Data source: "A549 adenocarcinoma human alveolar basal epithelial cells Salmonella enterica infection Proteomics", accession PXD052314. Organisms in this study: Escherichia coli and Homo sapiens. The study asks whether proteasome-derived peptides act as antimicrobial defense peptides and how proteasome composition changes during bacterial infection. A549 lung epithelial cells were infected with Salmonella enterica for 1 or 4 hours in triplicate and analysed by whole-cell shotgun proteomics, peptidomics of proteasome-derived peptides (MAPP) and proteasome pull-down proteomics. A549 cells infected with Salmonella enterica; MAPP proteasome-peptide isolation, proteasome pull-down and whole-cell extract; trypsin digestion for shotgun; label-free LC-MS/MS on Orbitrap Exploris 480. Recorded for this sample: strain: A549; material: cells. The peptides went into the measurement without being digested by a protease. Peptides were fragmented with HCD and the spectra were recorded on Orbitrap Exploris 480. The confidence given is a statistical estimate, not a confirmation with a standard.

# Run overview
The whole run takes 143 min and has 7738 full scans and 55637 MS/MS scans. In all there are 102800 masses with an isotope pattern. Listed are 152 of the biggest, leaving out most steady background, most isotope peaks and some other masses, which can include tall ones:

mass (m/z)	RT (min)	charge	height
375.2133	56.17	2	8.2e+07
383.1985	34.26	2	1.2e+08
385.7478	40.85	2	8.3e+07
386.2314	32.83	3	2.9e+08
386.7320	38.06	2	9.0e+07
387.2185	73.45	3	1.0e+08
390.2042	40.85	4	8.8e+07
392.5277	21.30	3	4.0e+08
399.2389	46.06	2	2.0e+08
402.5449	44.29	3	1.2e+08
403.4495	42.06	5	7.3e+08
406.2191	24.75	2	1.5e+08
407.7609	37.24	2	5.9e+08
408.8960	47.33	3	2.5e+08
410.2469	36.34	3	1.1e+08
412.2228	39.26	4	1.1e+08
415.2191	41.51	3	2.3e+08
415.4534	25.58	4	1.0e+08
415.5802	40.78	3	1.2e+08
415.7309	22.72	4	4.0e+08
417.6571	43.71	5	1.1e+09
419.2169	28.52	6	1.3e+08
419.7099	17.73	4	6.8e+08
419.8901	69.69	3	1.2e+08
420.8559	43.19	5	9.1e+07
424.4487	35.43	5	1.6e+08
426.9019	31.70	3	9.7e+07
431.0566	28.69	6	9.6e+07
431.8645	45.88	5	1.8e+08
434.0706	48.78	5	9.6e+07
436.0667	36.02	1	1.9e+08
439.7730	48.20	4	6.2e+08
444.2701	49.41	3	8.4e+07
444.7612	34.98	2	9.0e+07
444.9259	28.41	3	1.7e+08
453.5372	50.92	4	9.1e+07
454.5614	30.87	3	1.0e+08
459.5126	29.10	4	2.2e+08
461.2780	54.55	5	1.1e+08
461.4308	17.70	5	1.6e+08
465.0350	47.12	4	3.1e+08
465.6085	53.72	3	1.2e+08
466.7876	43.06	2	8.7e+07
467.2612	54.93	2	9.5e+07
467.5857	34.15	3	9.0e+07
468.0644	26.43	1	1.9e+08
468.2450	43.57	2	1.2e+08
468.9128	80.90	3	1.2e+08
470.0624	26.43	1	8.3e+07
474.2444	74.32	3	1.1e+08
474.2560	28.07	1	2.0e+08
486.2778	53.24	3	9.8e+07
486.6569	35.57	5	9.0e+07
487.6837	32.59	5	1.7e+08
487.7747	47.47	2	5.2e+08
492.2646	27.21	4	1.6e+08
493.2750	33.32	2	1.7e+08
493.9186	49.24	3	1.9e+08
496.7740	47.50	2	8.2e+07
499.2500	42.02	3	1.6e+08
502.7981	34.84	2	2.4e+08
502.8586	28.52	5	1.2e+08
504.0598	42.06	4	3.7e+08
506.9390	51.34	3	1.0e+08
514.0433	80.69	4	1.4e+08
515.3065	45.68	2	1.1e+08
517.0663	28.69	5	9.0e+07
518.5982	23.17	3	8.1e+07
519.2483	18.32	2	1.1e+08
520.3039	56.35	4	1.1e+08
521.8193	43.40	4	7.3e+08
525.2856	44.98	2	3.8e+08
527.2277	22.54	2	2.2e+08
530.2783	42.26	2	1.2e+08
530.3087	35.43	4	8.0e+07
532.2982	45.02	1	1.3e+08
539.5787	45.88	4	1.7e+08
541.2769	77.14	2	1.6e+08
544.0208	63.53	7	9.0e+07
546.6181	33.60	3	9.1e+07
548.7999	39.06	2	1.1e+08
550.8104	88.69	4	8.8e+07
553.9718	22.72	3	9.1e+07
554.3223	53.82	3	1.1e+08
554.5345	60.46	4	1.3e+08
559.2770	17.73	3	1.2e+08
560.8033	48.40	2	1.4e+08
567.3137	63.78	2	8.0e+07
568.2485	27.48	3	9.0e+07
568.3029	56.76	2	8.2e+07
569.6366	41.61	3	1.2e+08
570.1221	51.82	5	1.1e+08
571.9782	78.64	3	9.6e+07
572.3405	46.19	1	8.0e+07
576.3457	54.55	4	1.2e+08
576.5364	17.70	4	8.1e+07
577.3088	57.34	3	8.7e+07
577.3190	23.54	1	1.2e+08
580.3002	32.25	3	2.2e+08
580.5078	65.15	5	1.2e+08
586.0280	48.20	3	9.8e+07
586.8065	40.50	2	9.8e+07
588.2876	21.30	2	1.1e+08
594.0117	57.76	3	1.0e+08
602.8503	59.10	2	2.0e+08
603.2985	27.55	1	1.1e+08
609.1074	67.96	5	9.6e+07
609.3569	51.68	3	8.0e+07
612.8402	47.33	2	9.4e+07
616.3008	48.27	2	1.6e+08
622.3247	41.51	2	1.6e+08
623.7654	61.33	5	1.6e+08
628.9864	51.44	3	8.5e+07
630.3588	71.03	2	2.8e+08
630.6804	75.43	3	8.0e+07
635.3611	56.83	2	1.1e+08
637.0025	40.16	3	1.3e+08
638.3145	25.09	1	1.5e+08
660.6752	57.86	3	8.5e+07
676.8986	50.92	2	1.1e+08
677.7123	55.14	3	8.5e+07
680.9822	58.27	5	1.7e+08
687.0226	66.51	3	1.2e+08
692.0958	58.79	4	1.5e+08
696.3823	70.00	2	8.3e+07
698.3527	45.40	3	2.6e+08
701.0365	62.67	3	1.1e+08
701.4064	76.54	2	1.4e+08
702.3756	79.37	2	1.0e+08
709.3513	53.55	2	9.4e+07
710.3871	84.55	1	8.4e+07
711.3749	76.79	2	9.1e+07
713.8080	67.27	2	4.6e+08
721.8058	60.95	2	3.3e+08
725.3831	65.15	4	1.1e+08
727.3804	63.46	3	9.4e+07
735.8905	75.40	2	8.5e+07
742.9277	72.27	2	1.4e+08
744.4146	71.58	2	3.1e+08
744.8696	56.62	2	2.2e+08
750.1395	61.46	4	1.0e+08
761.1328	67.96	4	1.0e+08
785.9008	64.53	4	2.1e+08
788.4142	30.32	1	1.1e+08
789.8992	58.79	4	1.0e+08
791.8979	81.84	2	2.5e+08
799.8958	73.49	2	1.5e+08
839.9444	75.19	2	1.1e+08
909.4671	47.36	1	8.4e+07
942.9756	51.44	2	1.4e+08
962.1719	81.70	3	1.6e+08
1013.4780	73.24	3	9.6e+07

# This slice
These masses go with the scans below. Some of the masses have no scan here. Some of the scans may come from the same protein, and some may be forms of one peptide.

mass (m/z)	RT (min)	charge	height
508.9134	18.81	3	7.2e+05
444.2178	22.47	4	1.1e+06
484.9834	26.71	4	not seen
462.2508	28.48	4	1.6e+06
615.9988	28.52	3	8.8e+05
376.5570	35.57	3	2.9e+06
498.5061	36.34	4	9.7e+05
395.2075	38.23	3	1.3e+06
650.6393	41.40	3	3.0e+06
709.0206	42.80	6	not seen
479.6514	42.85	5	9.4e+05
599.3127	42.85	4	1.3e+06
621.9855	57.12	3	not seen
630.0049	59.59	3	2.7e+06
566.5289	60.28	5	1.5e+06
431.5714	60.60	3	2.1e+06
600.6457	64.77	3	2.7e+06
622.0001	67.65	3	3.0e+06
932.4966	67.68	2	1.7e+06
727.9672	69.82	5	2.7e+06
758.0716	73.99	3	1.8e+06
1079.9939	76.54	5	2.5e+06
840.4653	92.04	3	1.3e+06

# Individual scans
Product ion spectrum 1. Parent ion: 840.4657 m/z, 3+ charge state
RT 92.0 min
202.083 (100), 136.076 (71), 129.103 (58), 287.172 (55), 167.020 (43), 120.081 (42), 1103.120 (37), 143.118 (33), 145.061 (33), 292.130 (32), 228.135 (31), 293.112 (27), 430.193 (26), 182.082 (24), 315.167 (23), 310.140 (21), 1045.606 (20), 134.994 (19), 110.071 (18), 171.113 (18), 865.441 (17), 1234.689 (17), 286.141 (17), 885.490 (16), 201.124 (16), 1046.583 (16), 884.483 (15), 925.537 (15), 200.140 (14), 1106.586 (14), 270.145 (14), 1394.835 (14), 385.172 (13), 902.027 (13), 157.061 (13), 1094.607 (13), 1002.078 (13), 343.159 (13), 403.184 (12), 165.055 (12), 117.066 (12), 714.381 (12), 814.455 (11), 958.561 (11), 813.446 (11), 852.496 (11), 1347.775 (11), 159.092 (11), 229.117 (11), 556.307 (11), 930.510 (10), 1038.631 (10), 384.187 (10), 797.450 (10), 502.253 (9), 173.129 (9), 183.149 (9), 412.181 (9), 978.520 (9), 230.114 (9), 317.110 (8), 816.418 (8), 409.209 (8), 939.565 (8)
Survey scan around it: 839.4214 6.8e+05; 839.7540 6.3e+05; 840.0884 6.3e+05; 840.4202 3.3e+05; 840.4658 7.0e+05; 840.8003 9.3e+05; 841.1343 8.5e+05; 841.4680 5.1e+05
ID: SGGLDSSLVAATLLKQLKEAQVQY
ID confidence: 99%
Source protein: Asparagine synthetase [glutamine-hydrolyzing] (ASNS, P08243)
Fragment ions: 117.066 = a2, 136.076 = imm Y, 143.118 = internal-GL-CO, 145.061 = b2, 171.113 = internal-GL, 173.129 = internal-SL-CO, 182.082 = y1, 200.140 = internal-QV-CO, 201.124 = internal-SL, 202.083 = b3, 228.135 = internal-QV, 229.117 = internal-LD, 286.141 = internal-GLD, 287.172 = a4, 292.130 = y2-H2O, 293.112 = y2-NH3, 310.140 = y2, 315.167 = b4, 343.159 = internal-GGLD, 403.184 = internal-LDSS, 409.209 = y3, 412.181 = b5-H2O, 430.193 = b5, 816.418 = b9, 852.496 = y15^2, 865.441 = y7, 902.027 = y16^2, 958.561 = y17^2, 978.520 = y8, 1002.078 = y18^2, 1045.606 = y19^2, 1094.607 = y20-NH3^2, 1103.120 = y20^2, 1106.586 = y9, 1234.689 = y10, 1347.775 = y11

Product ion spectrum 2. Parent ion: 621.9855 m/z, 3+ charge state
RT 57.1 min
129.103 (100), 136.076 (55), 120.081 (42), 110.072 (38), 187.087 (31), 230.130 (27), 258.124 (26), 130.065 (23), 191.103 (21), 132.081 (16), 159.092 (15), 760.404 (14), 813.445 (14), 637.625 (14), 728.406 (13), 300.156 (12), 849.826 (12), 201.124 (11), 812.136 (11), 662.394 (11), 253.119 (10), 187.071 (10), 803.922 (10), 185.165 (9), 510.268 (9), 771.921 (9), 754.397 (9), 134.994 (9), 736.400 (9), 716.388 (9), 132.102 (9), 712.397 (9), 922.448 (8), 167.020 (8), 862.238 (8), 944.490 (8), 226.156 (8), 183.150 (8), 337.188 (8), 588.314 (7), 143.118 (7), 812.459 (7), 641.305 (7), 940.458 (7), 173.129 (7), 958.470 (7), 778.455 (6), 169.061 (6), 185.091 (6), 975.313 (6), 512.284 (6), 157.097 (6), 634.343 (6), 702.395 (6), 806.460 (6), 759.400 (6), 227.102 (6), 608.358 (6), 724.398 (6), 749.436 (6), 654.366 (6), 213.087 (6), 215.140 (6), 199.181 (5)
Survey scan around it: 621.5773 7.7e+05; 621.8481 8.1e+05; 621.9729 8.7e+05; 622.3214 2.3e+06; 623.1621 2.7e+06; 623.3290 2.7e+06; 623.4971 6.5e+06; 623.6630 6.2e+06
ID: no confident match

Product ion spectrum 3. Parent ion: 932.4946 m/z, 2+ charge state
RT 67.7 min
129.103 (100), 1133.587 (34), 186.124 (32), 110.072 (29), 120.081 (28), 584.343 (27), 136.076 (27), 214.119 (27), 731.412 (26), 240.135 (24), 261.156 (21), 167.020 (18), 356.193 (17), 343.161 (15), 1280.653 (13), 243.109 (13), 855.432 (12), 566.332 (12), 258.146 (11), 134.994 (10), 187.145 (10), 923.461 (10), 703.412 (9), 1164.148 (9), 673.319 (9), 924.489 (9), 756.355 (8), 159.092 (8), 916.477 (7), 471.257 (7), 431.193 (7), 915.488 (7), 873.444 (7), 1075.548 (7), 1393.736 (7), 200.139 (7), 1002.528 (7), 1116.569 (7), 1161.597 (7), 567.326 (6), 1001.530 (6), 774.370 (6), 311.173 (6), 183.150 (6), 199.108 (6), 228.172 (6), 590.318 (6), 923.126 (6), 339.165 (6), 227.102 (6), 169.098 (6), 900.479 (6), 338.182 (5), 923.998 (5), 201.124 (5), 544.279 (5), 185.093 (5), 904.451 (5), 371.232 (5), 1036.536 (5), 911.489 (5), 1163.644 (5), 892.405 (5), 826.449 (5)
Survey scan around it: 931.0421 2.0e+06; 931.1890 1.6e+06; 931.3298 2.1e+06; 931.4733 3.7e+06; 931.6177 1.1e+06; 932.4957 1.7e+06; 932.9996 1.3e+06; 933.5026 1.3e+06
ID: NVEKLFPGFEIETVKN
ID confidence: 99%
Source protein: Asparagine synthetase [glutamine-hydrolyzing] (ASNS, P08243)
Fragment ions: 120.081 = imm F, 186.124 = a2, 214.119 = b2, 261.156 = y2, 343.161 = b3, 371.232 = internal-EKL, 431.193 = internal-PGFE, 471.257 = b4, 544.279 = internal-PGFEI, 566.332 = b5-H2O, 584.343 = b5, 590.318 = y5, 673.319 = internal-PGFEIE, 703.412 = a6, 731.412 = b6, 923.998 = parent-NH3^2, 1036.536 = y9, 1116.569 = y10-NH3, 1133.587 = y10, 1161.597 = b10, 1280.653 = y11, 1393.736 = y12

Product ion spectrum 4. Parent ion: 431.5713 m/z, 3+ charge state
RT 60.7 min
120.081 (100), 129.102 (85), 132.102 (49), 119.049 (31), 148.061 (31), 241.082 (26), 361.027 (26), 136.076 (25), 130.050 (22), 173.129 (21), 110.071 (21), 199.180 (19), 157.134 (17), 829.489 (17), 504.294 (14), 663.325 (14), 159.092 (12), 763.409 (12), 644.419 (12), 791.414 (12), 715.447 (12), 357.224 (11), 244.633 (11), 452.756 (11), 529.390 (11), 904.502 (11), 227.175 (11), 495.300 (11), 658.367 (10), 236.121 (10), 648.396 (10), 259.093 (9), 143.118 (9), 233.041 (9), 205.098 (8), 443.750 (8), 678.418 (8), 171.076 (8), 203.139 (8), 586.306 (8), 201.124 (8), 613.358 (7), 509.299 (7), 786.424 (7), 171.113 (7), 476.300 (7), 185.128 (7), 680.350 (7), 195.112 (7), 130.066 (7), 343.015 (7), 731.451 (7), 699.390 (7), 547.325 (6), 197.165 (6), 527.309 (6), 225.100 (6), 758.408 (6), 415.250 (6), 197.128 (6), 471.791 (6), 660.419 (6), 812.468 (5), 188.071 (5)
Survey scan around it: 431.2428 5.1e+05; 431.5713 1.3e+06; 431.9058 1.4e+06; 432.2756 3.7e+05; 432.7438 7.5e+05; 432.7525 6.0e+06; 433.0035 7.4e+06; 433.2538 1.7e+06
ID: KNSWFKILQE
ID confidence: 99%
Source protein: Asparagine synthetase [glutamine-hydrolyzing] (ASNS, P08243)
Fragment ions: 120.081 = imm F, 130.050 = y1-H2O, 148.061 = y1, 159.092 = imm W, 259.093 = y2-NH3, 443.750 = b7-H2O^2, 452.756 = b7^2, 509.299 = b8^2, 613.358 = y5-NH3, 663.325 = b5, 791.414 = b6, 904.502 = b7

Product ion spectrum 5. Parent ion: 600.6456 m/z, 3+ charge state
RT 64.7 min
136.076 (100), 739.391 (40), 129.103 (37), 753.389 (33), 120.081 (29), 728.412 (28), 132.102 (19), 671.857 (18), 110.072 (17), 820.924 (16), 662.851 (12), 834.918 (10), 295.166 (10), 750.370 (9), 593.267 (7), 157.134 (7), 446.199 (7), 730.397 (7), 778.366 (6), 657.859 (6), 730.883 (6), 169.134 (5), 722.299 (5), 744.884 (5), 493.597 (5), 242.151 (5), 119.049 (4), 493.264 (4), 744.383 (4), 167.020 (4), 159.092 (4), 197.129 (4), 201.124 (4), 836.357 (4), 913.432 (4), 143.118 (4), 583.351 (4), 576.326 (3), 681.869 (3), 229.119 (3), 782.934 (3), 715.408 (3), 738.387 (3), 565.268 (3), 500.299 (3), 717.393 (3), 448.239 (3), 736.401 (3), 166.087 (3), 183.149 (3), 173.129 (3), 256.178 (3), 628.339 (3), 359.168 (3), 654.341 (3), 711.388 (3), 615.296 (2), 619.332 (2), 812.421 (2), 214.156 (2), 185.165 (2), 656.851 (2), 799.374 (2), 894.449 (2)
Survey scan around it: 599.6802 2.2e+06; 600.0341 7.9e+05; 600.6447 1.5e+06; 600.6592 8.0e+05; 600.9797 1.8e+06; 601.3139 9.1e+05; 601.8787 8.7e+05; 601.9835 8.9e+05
ID: RVPFLDHRFSSYYL
ID confidence: 99%
Source protein: Asparagine synthetase [glutamine-hydrolyzing] (ASNS, P08243)
Fragment ions: 110.072 = imm H, 120.081 = b2-NH3^2, 132.102 = y1, 136.076 = imm Y, 169.134 = internal-VP-CO, 197.129 = internal-VP, 201.124 = internal-LD-CO, 229.119 = internal-LD, 256.178 = b2, 295.166 = y2, 500.299 = b4, 619.332 = b10-H2O^2, 628.339 = b10^2, 662.851 = b11-H2O^2, 671.857 = b11^2, 711.388 = b6-NH3, 728.412 = b6, 744.383 = b12-H2O^2, 744.884 = b12-H2O^2 13C, 753.389 = b12^2, 834.918 = b13^2

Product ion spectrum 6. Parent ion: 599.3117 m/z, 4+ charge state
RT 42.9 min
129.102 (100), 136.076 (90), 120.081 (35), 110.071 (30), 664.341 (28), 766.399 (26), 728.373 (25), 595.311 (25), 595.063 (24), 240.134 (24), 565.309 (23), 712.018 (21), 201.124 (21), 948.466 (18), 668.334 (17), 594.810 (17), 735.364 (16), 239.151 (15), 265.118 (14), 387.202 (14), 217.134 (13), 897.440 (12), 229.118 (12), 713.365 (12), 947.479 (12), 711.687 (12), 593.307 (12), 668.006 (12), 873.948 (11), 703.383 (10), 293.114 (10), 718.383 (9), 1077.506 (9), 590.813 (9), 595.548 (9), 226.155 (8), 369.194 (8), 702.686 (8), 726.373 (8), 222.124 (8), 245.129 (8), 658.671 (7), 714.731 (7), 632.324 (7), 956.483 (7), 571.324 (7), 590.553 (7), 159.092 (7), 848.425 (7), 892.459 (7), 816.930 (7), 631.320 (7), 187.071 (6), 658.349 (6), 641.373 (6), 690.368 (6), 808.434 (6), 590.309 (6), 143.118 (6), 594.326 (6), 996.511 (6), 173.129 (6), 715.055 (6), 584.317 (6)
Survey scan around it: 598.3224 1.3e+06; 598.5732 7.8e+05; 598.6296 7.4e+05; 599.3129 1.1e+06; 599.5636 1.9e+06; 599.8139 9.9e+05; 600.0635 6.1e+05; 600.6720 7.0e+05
ID: QKFPFNTPKTKEGYYYRQV
ID confidence: 99%
Source protein: Asparagine synthetase [glutamine-hydrolyzing] (ASNS, P08243)
Fragment ions: 120.081 = b2-H2O^2, 136.076 = imm Y, 187.071 = internal-EG, 217.134 = internal-FP-CO, 226.155 = internal-PK, 229.118 = y2-NH3, 239.151 = b2-H2O, 240.134 = b2-NH3, 245.129 = internal-FP, 387.202 = b3-NH3, 565.309 = y4, 594.810 = parent-H2O^4, 595.063 = parent-NH3^4, 595.311 = parent-NH3^4 13C, 631.320 = b5-NH3, 664.341 = y16^3, 713.365 = y17^3, 728.373 = y5, 766.399 = y12^2, 816.930 = y13^2, 873.948 = y14^2, 947.479 = y15^2, 948.466 = y7, 1077.506 = y8

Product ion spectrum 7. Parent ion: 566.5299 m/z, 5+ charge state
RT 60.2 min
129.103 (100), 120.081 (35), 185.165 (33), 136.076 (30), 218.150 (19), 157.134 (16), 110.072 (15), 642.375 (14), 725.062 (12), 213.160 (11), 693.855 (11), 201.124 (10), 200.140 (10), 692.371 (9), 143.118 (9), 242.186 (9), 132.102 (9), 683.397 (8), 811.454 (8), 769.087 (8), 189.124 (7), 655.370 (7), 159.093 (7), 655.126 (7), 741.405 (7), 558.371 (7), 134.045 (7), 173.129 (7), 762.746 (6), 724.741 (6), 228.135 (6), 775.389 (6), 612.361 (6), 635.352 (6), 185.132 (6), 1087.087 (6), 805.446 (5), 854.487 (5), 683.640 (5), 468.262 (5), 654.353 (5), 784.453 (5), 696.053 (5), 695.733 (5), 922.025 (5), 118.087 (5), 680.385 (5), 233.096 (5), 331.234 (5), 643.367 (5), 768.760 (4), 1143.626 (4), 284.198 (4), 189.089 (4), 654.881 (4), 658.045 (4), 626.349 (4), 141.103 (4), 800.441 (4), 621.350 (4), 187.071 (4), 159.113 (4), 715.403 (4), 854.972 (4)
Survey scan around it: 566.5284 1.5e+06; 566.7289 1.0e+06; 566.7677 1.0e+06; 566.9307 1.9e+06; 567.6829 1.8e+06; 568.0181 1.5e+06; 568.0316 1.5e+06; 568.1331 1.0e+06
ID: unassigned

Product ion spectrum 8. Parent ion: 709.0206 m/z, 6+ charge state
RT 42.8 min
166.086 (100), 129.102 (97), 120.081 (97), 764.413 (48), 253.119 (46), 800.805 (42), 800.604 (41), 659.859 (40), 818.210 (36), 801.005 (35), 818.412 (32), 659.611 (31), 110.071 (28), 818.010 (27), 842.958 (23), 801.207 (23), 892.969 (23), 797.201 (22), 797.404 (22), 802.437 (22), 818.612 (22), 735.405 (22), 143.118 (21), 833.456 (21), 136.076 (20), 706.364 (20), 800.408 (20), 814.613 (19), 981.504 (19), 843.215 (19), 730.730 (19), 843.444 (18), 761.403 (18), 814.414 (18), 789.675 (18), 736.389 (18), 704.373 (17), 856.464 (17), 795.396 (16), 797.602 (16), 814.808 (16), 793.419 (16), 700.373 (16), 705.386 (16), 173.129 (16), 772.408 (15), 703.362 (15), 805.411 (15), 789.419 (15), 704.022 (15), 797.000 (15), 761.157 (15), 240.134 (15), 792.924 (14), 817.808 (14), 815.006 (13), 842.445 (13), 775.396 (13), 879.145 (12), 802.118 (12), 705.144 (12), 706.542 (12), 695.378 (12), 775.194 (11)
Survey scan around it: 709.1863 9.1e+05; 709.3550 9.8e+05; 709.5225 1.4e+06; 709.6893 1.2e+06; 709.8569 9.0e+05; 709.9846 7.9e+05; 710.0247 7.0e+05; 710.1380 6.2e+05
ID: unknown

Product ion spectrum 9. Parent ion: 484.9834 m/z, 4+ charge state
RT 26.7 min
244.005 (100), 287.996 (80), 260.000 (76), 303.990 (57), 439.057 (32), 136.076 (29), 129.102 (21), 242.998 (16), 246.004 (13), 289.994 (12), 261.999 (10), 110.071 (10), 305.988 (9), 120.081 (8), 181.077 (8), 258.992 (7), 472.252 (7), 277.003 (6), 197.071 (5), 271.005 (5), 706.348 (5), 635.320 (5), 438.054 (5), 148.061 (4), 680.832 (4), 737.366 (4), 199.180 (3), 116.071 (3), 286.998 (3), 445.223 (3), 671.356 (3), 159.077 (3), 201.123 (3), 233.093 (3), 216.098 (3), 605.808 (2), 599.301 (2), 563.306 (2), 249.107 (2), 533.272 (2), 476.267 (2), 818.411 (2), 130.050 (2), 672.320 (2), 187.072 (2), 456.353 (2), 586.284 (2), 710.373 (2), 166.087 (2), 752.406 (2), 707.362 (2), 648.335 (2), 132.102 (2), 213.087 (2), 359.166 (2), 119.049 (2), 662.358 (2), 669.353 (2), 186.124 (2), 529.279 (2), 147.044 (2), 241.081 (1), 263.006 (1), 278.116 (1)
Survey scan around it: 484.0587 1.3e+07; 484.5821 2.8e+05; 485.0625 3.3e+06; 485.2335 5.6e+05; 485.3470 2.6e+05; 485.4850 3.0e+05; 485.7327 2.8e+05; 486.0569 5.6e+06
ID: YNGEIYNHKKMQQHF
ID confidence: 90%
Source protein: Asparagine synthetase [glutamine-hydrolyzing] (ASNS, P08243)
Fragment ions: 110.071 = imm H, 120.081 = imm F, 136.076 = imm Y, 166.087 = y1, 278.116 = b2, 599.301 = y9^2, 672.320 = y10-NH3^2, 680.832 = y10^2, 737.366 = y11^2, 818.411 = y6

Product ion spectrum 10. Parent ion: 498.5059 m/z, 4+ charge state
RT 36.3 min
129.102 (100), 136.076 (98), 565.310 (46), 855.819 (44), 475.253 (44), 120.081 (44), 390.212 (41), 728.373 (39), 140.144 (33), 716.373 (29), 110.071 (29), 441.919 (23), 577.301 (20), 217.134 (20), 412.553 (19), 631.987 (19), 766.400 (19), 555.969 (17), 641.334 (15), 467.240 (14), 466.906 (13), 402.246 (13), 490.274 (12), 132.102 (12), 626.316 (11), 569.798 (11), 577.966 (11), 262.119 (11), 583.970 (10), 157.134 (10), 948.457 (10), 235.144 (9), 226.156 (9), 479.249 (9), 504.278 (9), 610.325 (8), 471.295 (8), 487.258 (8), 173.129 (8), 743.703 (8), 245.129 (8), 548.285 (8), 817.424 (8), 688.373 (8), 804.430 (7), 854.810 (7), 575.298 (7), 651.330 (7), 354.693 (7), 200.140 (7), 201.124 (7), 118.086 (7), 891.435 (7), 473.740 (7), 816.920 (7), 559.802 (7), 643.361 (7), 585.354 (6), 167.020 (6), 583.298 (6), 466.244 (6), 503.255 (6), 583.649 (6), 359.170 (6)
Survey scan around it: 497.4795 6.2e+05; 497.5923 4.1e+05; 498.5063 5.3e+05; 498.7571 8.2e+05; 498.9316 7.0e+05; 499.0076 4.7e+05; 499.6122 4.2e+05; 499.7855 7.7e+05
Compared with scan 6, the neutral mass is about 403.22 Da lighter. Recurring here: that scan's y4, y5, y7, y12^2 and y13^2.
ID: PFNTPKTKEGYYYRQV
ID confidence: 99%
Source protein: Asparagine synthetase [glutamine-hydrolyzing] (ASNS, P08243)
Fragment ions: 118.086 = y1, 120.081 = imm F, 136.076 = imm Y, 217.134 = a2, 245.129 = b2, 359.170 = b3, 402.246 = y3, 548.285 = y4-NH3, 565.310 = y4, 631.987 = y15^3, 728.373 = y5, 766.400 = y12^2, 816.920 = y13^2, 817.424 = y13^2 13C, 891.435 = y6, 948.457 = y7

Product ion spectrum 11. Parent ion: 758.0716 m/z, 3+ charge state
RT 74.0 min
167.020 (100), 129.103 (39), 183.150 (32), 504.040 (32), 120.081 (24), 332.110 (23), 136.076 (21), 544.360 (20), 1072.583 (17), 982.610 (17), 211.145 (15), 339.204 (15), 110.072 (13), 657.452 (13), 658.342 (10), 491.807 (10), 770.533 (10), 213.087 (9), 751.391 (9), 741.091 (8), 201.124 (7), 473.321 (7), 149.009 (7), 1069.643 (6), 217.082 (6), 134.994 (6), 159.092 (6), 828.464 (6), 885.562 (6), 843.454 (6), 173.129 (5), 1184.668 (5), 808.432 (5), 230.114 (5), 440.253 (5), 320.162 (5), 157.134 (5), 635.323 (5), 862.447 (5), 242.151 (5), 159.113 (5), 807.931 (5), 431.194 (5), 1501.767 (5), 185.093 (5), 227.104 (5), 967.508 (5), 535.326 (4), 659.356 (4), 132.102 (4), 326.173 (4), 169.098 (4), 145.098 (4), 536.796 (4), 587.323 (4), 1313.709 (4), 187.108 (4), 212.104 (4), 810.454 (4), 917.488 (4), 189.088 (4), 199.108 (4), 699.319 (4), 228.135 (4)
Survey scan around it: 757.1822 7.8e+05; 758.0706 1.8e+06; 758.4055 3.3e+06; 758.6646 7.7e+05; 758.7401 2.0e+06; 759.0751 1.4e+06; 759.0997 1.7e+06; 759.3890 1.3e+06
ID: PLQTFAIGMEDSPDLLAARKV
ID confidence: 99%
Source protein: Asparagine synthetase [glutamine-hydrolyzing] (ASNS, P08243)
Fragment ions: 120.081 = imm F, 183.150 = a2, 211.145 = b2, 242.151 = internal-AIG, 320.162 = internal-TFA, 326.173 = internal-PDL, 339.204 = b3, 440.253 = b4, 473.321 = y4, 491.807 = y9^2, 535.326 = y10^2, 544.360 = y5, 587.323 = b5, 657.452 = y6, 751.391 = y14^2, 770.533 = y7, 807.931 = y15^2, 808.432 = y15^2 13C, 810.454 = b8-H2O, 828.464 = b8, 843.454 = y16^2, 885.562 = y8, 967.508 = y18^2, 982.610 = y9, 1069.643 = y10, 1184.668 = y11, 1313.709 = y12, 1501.767 = y14
Probably co-isolated: SEDLPLNISREML, 2+, precursor 758.89. Ions: 132.102 = y1, 217.082 = b2, 332.110 = b3, 635.323 = y5, 862.447 = y7, 1072.583 = y9

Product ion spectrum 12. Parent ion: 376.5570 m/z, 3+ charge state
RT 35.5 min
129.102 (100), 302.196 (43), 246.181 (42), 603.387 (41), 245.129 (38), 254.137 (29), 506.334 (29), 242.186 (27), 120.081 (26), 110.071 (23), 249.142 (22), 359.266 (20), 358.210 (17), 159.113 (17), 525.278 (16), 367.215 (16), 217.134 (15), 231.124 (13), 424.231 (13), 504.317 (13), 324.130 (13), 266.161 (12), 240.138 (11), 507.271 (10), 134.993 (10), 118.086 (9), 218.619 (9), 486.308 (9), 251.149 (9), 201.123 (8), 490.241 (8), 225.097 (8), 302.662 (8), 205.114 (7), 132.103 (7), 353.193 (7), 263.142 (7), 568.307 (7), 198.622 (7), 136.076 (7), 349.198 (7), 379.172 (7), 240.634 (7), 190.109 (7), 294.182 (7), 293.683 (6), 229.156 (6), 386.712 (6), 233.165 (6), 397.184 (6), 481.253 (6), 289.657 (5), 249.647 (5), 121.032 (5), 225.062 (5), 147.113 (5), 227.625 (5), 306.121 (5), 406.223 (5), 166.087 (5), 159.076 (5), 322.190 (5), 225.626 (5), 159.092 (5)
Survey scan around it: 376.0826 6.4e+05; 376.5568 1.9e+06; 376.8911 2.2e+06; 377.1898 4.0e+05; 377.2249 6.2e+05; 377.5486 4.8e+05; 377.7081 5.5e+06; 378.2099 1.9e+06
ID: KHSATPFLKV
ID confidence: 99%
Source protein: Asparagine synthetase [glutamine-hydrolyzing] (ASNS, P08243)
Fragment ions: 110.071 = imm H, 118.086 = y1, 120.081 = imm F, 159.076 = internal-SA, 217.134 = internal-PF-CO, 225.097 = internal-HS, 229.156 = y2-NH3, 242.186 = internal-LK, 245.129 = internal-PF, 246.181 = y2, 254.137 = b5-H2O^2, 263.142 = b5^2, 266.161 = b2, 293.683 = y5-NH3^2, 302.196 = y5^2, 302.662 = b6-H2O^2, 353.193 = b3, 358.210 = internal-PFL, 359.266 = y3, 397.184 = internal-HSAT, 406.223 = b4-H2O, 424.231 = b4, 486.308 = internal-PFLK, 506.334 = y4, 507.271 = b5-H2O, 525.278 = b5, 603.387 = y5

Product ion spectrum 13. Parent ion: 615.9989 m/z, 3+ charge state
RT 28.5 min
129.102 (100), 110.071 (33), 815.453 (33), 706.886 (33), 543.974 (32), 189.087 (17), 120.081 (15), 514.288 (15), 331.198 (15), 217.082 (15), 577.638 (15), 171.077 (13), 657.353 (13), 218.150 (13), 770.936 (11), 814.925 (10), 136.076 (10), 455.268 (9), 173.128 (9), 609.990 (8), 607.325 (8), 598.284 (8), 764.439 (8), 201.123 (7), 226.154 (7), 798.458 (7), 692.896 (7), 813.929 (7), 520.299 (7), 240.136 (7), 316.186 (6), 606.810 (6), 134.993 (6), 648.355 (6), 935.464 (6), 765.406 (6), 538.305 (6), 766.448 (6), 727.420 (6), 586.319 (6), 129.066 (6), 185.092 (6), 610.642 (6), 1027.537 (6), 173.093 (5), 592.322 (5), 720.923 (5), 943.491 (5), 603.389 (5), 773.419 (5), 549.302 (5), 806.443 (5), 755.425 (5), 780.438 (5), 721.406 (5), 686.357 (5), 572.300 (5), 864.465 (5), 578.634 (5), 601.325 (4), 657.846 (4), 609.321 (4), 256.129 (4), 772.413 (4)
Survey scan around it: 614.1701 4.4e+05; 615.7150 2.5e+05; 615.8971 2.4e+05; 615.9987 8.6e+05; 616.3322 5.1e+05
ID: TDPSARTLTHYKSAVKA
ID confidence: 90%
Source protein: Asparagine synthetase [glutamine-hydrolyzing] (ASNS, P08243)
Fragment ions: 110.071 = imm H, 136.076 = imm Y, 189.087 = a2, 201.123 = y2-NH3, 217.082 = b2, 218.150 = y2, 256.129 = internal-PSA, 316.186 = internal-TLT, 543.974 = y15^3, 601.325 = y11-NH3^2, 603.389 = y6, 609.990 = parent-H2O^3, 686.357 = b12^2, 766.448 = y7, 806.443 = y15-H2O^2, 814.925 = b15^2, 815.453 = y15^2, 864.465 = y16-NH3^2, 943.491 = b9

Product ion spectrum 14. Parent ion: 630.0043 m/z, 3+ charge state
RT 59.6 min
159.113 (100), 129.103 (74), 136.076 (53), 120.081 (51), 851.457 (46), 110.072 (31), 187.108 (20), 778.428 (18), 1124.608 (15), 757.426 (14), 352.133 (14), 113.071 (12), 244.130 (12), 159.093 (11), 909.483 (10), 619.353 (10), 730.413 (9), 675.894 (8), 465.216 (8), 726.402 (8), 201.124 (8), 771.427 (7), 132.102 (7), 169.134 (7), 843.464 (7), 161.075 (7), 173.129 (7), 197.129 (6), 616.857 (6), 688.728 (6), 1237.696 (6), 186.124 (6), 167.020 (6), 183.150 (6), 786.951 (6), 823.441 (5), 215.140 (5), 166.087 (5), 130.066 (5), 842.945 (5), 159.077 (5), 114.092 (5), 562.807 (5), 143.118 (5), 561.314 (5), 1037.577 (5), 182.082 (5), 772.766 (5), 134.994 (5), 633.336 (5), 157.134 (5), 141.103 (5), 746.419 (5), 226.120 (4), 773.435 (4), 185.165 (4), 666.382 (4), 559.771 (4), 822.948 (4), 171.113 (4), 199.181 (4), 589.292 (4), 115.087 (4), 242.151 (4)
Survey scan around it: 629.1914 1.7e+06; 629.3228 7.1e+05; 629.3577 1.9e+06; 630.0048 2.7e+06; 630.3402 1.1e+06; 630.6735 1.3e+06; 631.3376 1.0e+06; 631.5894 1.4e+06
ID: SVGMYLISKYIRKNTD
ID confidence: 99%
Source protein: Asparagine synthetase [glutamine-hydrolyzing] (ASNS, P08243)
Fragment ions: 136.076 = imm Y, 159.113 = a2, 173.129 = internal-IS-CO, 187.108 = b2, 201.124 = internal-IS, 226.120 = b3-H2O, 244.130 = b3, 352.133 = internal-GMY, 465.216 = internal-GMYL, 562.807 = y9^2, 619.353 = y10^2, 633.336 = y5, 675.894 = y11^2, 746.419 = y6, 757.426 = y12^2, 822.948 = y13^2, 842.945 = y14-NH3^2, 851.457 = y14^2, 909.483 = y7, 1037.577 = y8, 1124.608 = y9, 1237.696 = y10

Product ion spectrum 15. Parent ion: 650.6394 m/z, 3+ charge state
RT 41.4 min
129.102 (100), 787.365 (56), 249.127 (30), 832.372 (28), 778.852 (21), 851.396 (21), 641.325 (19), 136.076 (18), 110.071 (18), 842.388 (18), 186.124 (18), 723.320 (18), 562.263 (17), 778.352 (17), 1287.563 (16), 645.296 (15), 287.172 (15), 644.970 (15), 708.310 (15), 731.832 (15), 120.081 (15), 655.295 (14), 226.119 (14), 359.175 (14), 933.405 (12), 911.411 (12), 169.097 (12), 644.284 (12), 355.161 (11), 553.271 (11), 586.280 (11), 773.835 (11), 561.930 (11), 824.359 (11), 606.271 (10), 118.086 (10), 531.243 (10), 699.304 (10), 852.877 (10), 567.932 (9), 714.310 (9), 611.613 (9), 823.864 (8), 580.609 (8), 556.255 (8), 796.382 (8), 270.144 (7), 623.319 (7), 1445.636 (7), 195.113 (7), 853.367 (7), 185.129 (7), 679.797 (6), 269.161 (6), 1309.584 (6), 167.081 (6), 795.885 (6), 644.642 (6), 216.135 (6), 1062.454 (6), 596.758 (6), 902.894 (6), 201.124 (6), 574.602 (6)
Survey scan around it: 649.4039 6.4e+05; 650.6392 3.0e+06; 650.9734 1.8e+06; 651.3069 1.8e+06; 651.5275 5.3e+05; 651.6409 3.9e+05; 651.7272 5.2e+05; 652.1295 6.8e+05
ID: (-17.03)-QKHQQDEGQGGLNNETAL
ID confidence: 55%
Could also be: another sequence or form, probability 45%
Source protein: EZH inhibitory protein (EZHIP, Q86X51), if the peptide is right
Fragment ions: 110.071 = imm H, 185.129 = y2-H2O, 644.284 = y6-NH3, 644.642 = parent-H2O^3, 644.970 = parent-NH3^3, 645.296 = b12^2, 823.864 = b15^2, 824.359 = b15^2 13C, 911.411 = y17-NH3^2, 1062.454 = b9, 1445.636 = y14

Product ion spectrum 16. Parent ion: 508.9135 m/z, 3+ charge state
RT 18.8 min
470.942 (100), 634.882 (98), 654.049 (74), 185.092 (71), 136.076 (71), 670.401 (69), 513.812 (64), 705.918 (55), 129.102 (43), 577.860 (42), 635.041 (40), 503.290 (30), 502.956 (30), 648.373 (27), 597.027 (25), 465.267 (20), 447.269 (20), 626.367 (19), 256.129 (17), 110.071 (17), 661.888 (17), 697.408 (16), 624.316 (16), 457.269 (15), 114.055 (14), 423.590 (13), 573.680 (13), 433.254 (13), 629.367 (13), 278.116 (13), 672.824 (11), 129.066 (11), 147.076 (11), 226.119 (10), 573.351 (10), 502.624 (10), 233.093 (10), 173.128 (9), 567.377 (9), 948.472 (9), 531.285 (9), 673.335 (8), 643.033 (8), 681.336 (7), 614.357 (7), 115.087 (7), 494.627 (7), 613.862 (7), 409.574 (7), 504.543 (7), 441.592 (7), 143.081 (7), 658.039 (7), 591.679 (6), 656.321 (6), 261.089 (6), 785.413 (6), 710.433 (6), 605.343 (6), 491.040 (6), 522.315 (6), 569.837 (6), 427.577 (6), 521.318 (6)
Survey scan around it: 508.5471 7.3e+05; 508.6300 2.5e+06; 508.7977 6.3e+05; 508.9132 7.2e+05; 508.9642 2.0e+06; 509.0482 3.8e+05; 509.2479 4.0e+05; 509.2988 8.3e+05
ID: YNGEIYNHKKMQ
ID confidence: 90%
Source protein: Asparagine synthetase [glutamine-hydrolyzing] (ASNS, P08243)
Fragment ions: 110.071 = imm H, 129.066 = y1-H2O, 136.076 = imm Y, 147.076 = y1, 261.089 = b2-NH3, 278.116 = b2, 531.285 = y8^2, 624.316 = b10^2, 672.824 = y11-NH3^2, 681.336 = y11^2, 785.413 = y6, 948.472 = y7

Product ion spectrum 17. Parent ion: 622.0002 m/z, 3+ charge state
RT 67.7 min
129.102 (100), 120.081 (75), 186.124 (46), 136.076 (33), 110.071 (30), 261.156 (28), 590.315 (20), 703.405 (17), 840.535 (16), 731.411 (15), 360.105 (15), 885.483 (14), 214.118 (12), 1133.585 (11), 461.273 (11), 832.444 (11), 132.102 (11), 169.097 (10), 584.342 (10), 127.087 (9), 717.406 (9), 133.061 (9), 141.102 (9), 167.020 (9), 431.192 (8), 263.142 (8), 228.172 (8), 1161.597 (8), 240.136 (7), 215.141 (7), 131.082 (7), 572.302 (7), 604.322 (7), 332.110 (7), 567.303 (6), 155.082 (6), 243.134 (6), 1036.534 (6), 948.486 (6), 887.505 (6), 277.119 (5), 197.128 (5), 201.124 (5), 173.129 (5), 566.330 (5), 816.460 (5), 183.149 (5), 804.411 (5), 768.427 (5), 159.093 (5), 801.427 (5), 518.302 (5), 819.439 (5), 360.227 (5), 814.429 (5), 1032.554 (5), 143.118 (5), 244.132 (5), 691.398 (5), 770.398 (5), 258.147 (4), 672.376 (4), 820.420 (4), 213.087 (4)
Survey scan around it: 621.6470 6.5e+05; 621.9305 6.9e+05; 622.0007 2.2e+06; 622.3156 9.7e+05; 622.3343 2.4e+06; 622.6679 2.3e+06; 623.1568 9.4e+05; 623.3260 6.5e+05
The same neutral mass as scan 3, at another charge and at about the same time. The peaks in common include that scan's b2, b5, b6, b10, y2, y5, y9 and y10.
ID: NVEKLFPGFEIETVKN
ID confidence: 99%
Source protein: Asparagine synthetase [glutamine-hydrolyzing] (ASNS, P08243)
Fragment ions: 120.081 = imm F, 127.087 = internal-PG-CO, 131.082 = y2^2, 133.061 = y1, 155.082 = internal-PG, 173.129 = internal-TV-CO, 186.124 = a2, 201.124 = internal-TV, 214.118 = b2, 215.141 = internal-EI-CO, 228.172 = internal-VK, 240.136 = internal-EK-H2O, 243.134 = internal-EI, 244.132 = y2-NH3, 258.147 = internal-EK, 261.156 = y2, 277.119 = internal-FE, 360.227 = y3, 431.192 = internal-PGFE, 461.273 = y4, 518.302 = internal-EKLF, 566.330 = b5-H2O, 567.303 = y10^2, 572.302 = y5-H2O, 584.342 = b5, 590.315 = y5, 703.405 = y6, 731.411 = b6, 814.429 = y7-H2O, 832.444 = y7, 885.483 = b8, 1032.554 = b9, 1036.534 = y9, 1133.585 = y10, 1161.597 = b10

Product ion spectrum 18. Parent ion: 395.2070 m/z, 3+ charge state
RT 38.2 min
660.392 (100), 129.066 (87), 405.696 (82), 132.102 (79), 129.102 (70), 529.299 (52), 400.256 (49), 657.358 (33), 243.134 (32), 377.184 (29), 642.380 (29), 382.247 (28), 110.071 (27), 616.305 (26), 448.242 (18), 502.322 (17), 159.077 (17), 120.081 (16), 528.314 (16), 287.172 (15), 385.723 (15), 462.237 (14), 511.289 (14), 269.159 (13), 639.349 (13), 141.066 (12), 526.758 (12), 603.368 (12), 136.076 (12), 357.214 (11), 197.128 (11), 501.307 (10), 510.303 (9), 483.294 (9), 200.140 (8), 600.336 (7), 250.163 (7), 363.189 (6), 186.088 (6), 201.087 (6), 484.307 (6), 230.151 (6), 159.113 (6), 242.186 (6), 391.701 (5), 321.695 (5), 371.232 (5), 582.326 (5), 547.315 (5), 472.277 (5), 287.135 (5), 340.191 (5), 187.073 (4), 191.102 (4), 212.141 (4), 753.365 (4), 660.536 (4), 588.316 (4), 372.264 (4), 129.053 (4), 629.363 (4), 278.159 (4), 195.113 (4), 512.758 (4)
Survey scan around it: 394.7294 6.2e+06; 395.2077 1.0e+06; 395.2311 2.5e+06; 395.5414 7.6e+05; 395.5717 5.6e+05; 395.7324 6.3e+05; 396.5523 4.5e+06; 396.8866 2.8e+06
ID: DRTTAAHGLEL
ID confidence: 99%
Source protein: Asparagine synthetase [glutamine-hydrolyzing] (ASNS, P08243)
Fragment ions: 110.071 = imm H, 132.102 = y1, 243.134 = y2-H2O, 377.184 = b7^2, 405.696 = b8^2, 462.237 = b9^2, 526.758 = b10^2, 616.305 = b6, 639.349 = y6, 753.365 = b7

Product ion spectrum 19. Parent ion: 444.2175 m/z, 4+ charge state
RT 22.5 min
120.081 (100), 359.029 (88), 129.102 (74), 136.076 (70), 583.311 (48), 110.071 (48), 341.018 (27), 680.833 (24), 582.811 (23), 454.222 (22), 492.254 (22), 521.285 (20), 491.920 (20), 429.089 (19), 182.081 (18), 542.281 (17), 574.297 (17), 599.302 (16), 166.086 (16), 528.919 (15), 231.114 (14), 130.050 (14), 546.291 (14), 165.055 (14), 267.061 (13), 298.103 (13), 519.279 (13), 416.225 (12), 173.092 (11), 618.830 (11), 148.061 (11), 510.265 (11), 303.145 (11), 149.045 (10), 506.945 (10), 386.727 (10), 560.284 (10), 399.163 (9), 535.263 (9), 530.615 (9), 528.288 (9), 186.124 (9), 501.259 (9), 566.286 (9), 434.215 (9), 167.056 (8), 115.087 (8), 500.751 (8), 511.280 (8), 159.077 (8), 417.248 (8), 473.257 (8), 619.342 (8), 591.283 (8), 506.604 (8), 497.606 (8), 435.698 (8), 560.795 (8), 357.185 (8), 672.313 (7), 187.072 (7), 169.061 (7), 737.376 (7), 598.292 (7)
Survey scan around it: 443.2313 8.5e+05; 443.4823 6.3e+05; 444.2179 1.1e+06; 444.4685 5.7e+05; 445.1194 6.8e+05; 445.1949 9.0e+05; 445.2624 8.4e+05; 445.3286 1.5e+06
Compared with scan 9, this peptide measures about 163.06 Da lighter. The peaks in common include that scan's y1, y9^2, y10^2 and y11^2.
ID: NGEIYNHKKMQQHF
ID confidence: 90%
Source protein: Asparagine synthetase [glutamine-hydrolyzing] (ASNS, P08243)
Fragment ions: 110.071 = imm H, 120.081 = imm F, 136.076 = imm Y, 166.086 = y1, 303.145 = y2, 454.222 = y10^3, 491.920 = y11^3, 492.254 = y11^3 13C, 542.281 = y8^2, 599.302 = y9^2, 680.833 = y10^2, 737.376 = y11^2

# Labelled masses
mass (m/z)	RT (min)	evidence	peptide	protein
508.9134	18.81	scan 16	YNGEIYNHKKMQ	ASNS
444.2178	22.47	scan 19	NGEIYNHKKMQQHF	ASNS
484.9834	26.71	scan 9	YNGEIYNHKKMQQHF	ASNS
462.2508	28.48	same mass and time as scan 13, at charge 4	TDPSARTLTHYKSAVKA	ASNS
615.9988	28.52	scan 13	TDPSARTLTHYKSAVKA	ASNS
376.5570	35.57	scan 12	KHSATPFLKV	ASNS
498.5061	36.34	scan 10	PFNTPKTKEGYYYRQV	ASNS
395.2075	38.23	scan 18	DRTTAAHGLEL	ASNS
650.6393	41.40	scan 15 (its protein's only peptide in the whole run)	(-17.03)-QKHQQDEGQGGLNNETAL (uncertain)	EZHIP, if the peptide is right (rests on one peptide)
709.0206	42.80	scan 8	unlabelled	-
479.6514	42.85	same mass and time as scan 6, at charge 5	QKFPFNTPKTKEGYYYRQV	ASNS
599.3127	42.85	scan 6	QKFPFNTPKTKEGYYYRQV	ASNS
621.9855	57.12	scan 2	unlabelled	-
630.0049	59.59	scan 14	SVGMYLISKYIRKNTD	ASNS
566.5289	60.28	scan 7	unlabelled	-
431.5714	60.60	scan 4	KNSWFKILQE	ASNS
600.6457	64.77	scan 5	RVPFLDHRFSSYYL	ASNS
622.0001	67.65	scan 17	NVEKLFPGFEIETVKN	ASNS
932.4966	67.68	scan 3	NVEKLFPGFEIETVKN	ASNS
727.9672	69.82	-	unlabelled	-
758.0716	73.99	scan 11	PLQTFAIGMEDSPDLLAARKV	ASNS
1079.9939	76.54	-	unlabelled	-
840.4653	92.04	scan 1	SGGLDSSLVAATLLKQLKEAQVQY	ASNS

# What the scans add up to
- Scans 1, 3, 4, 5, 6, 9, 10, 11, 12, 13, 14, 16, 17, 18 and 19: 14 peptides of Asparagine synthetase [glutamine-hydrolyzing] (ASNS, P08243). These scans cover residues 74-88, 168-177, 218-233, 258-302, 342-357, 406-430, 478-487, 503-521 and 545-561 of its 561 residues.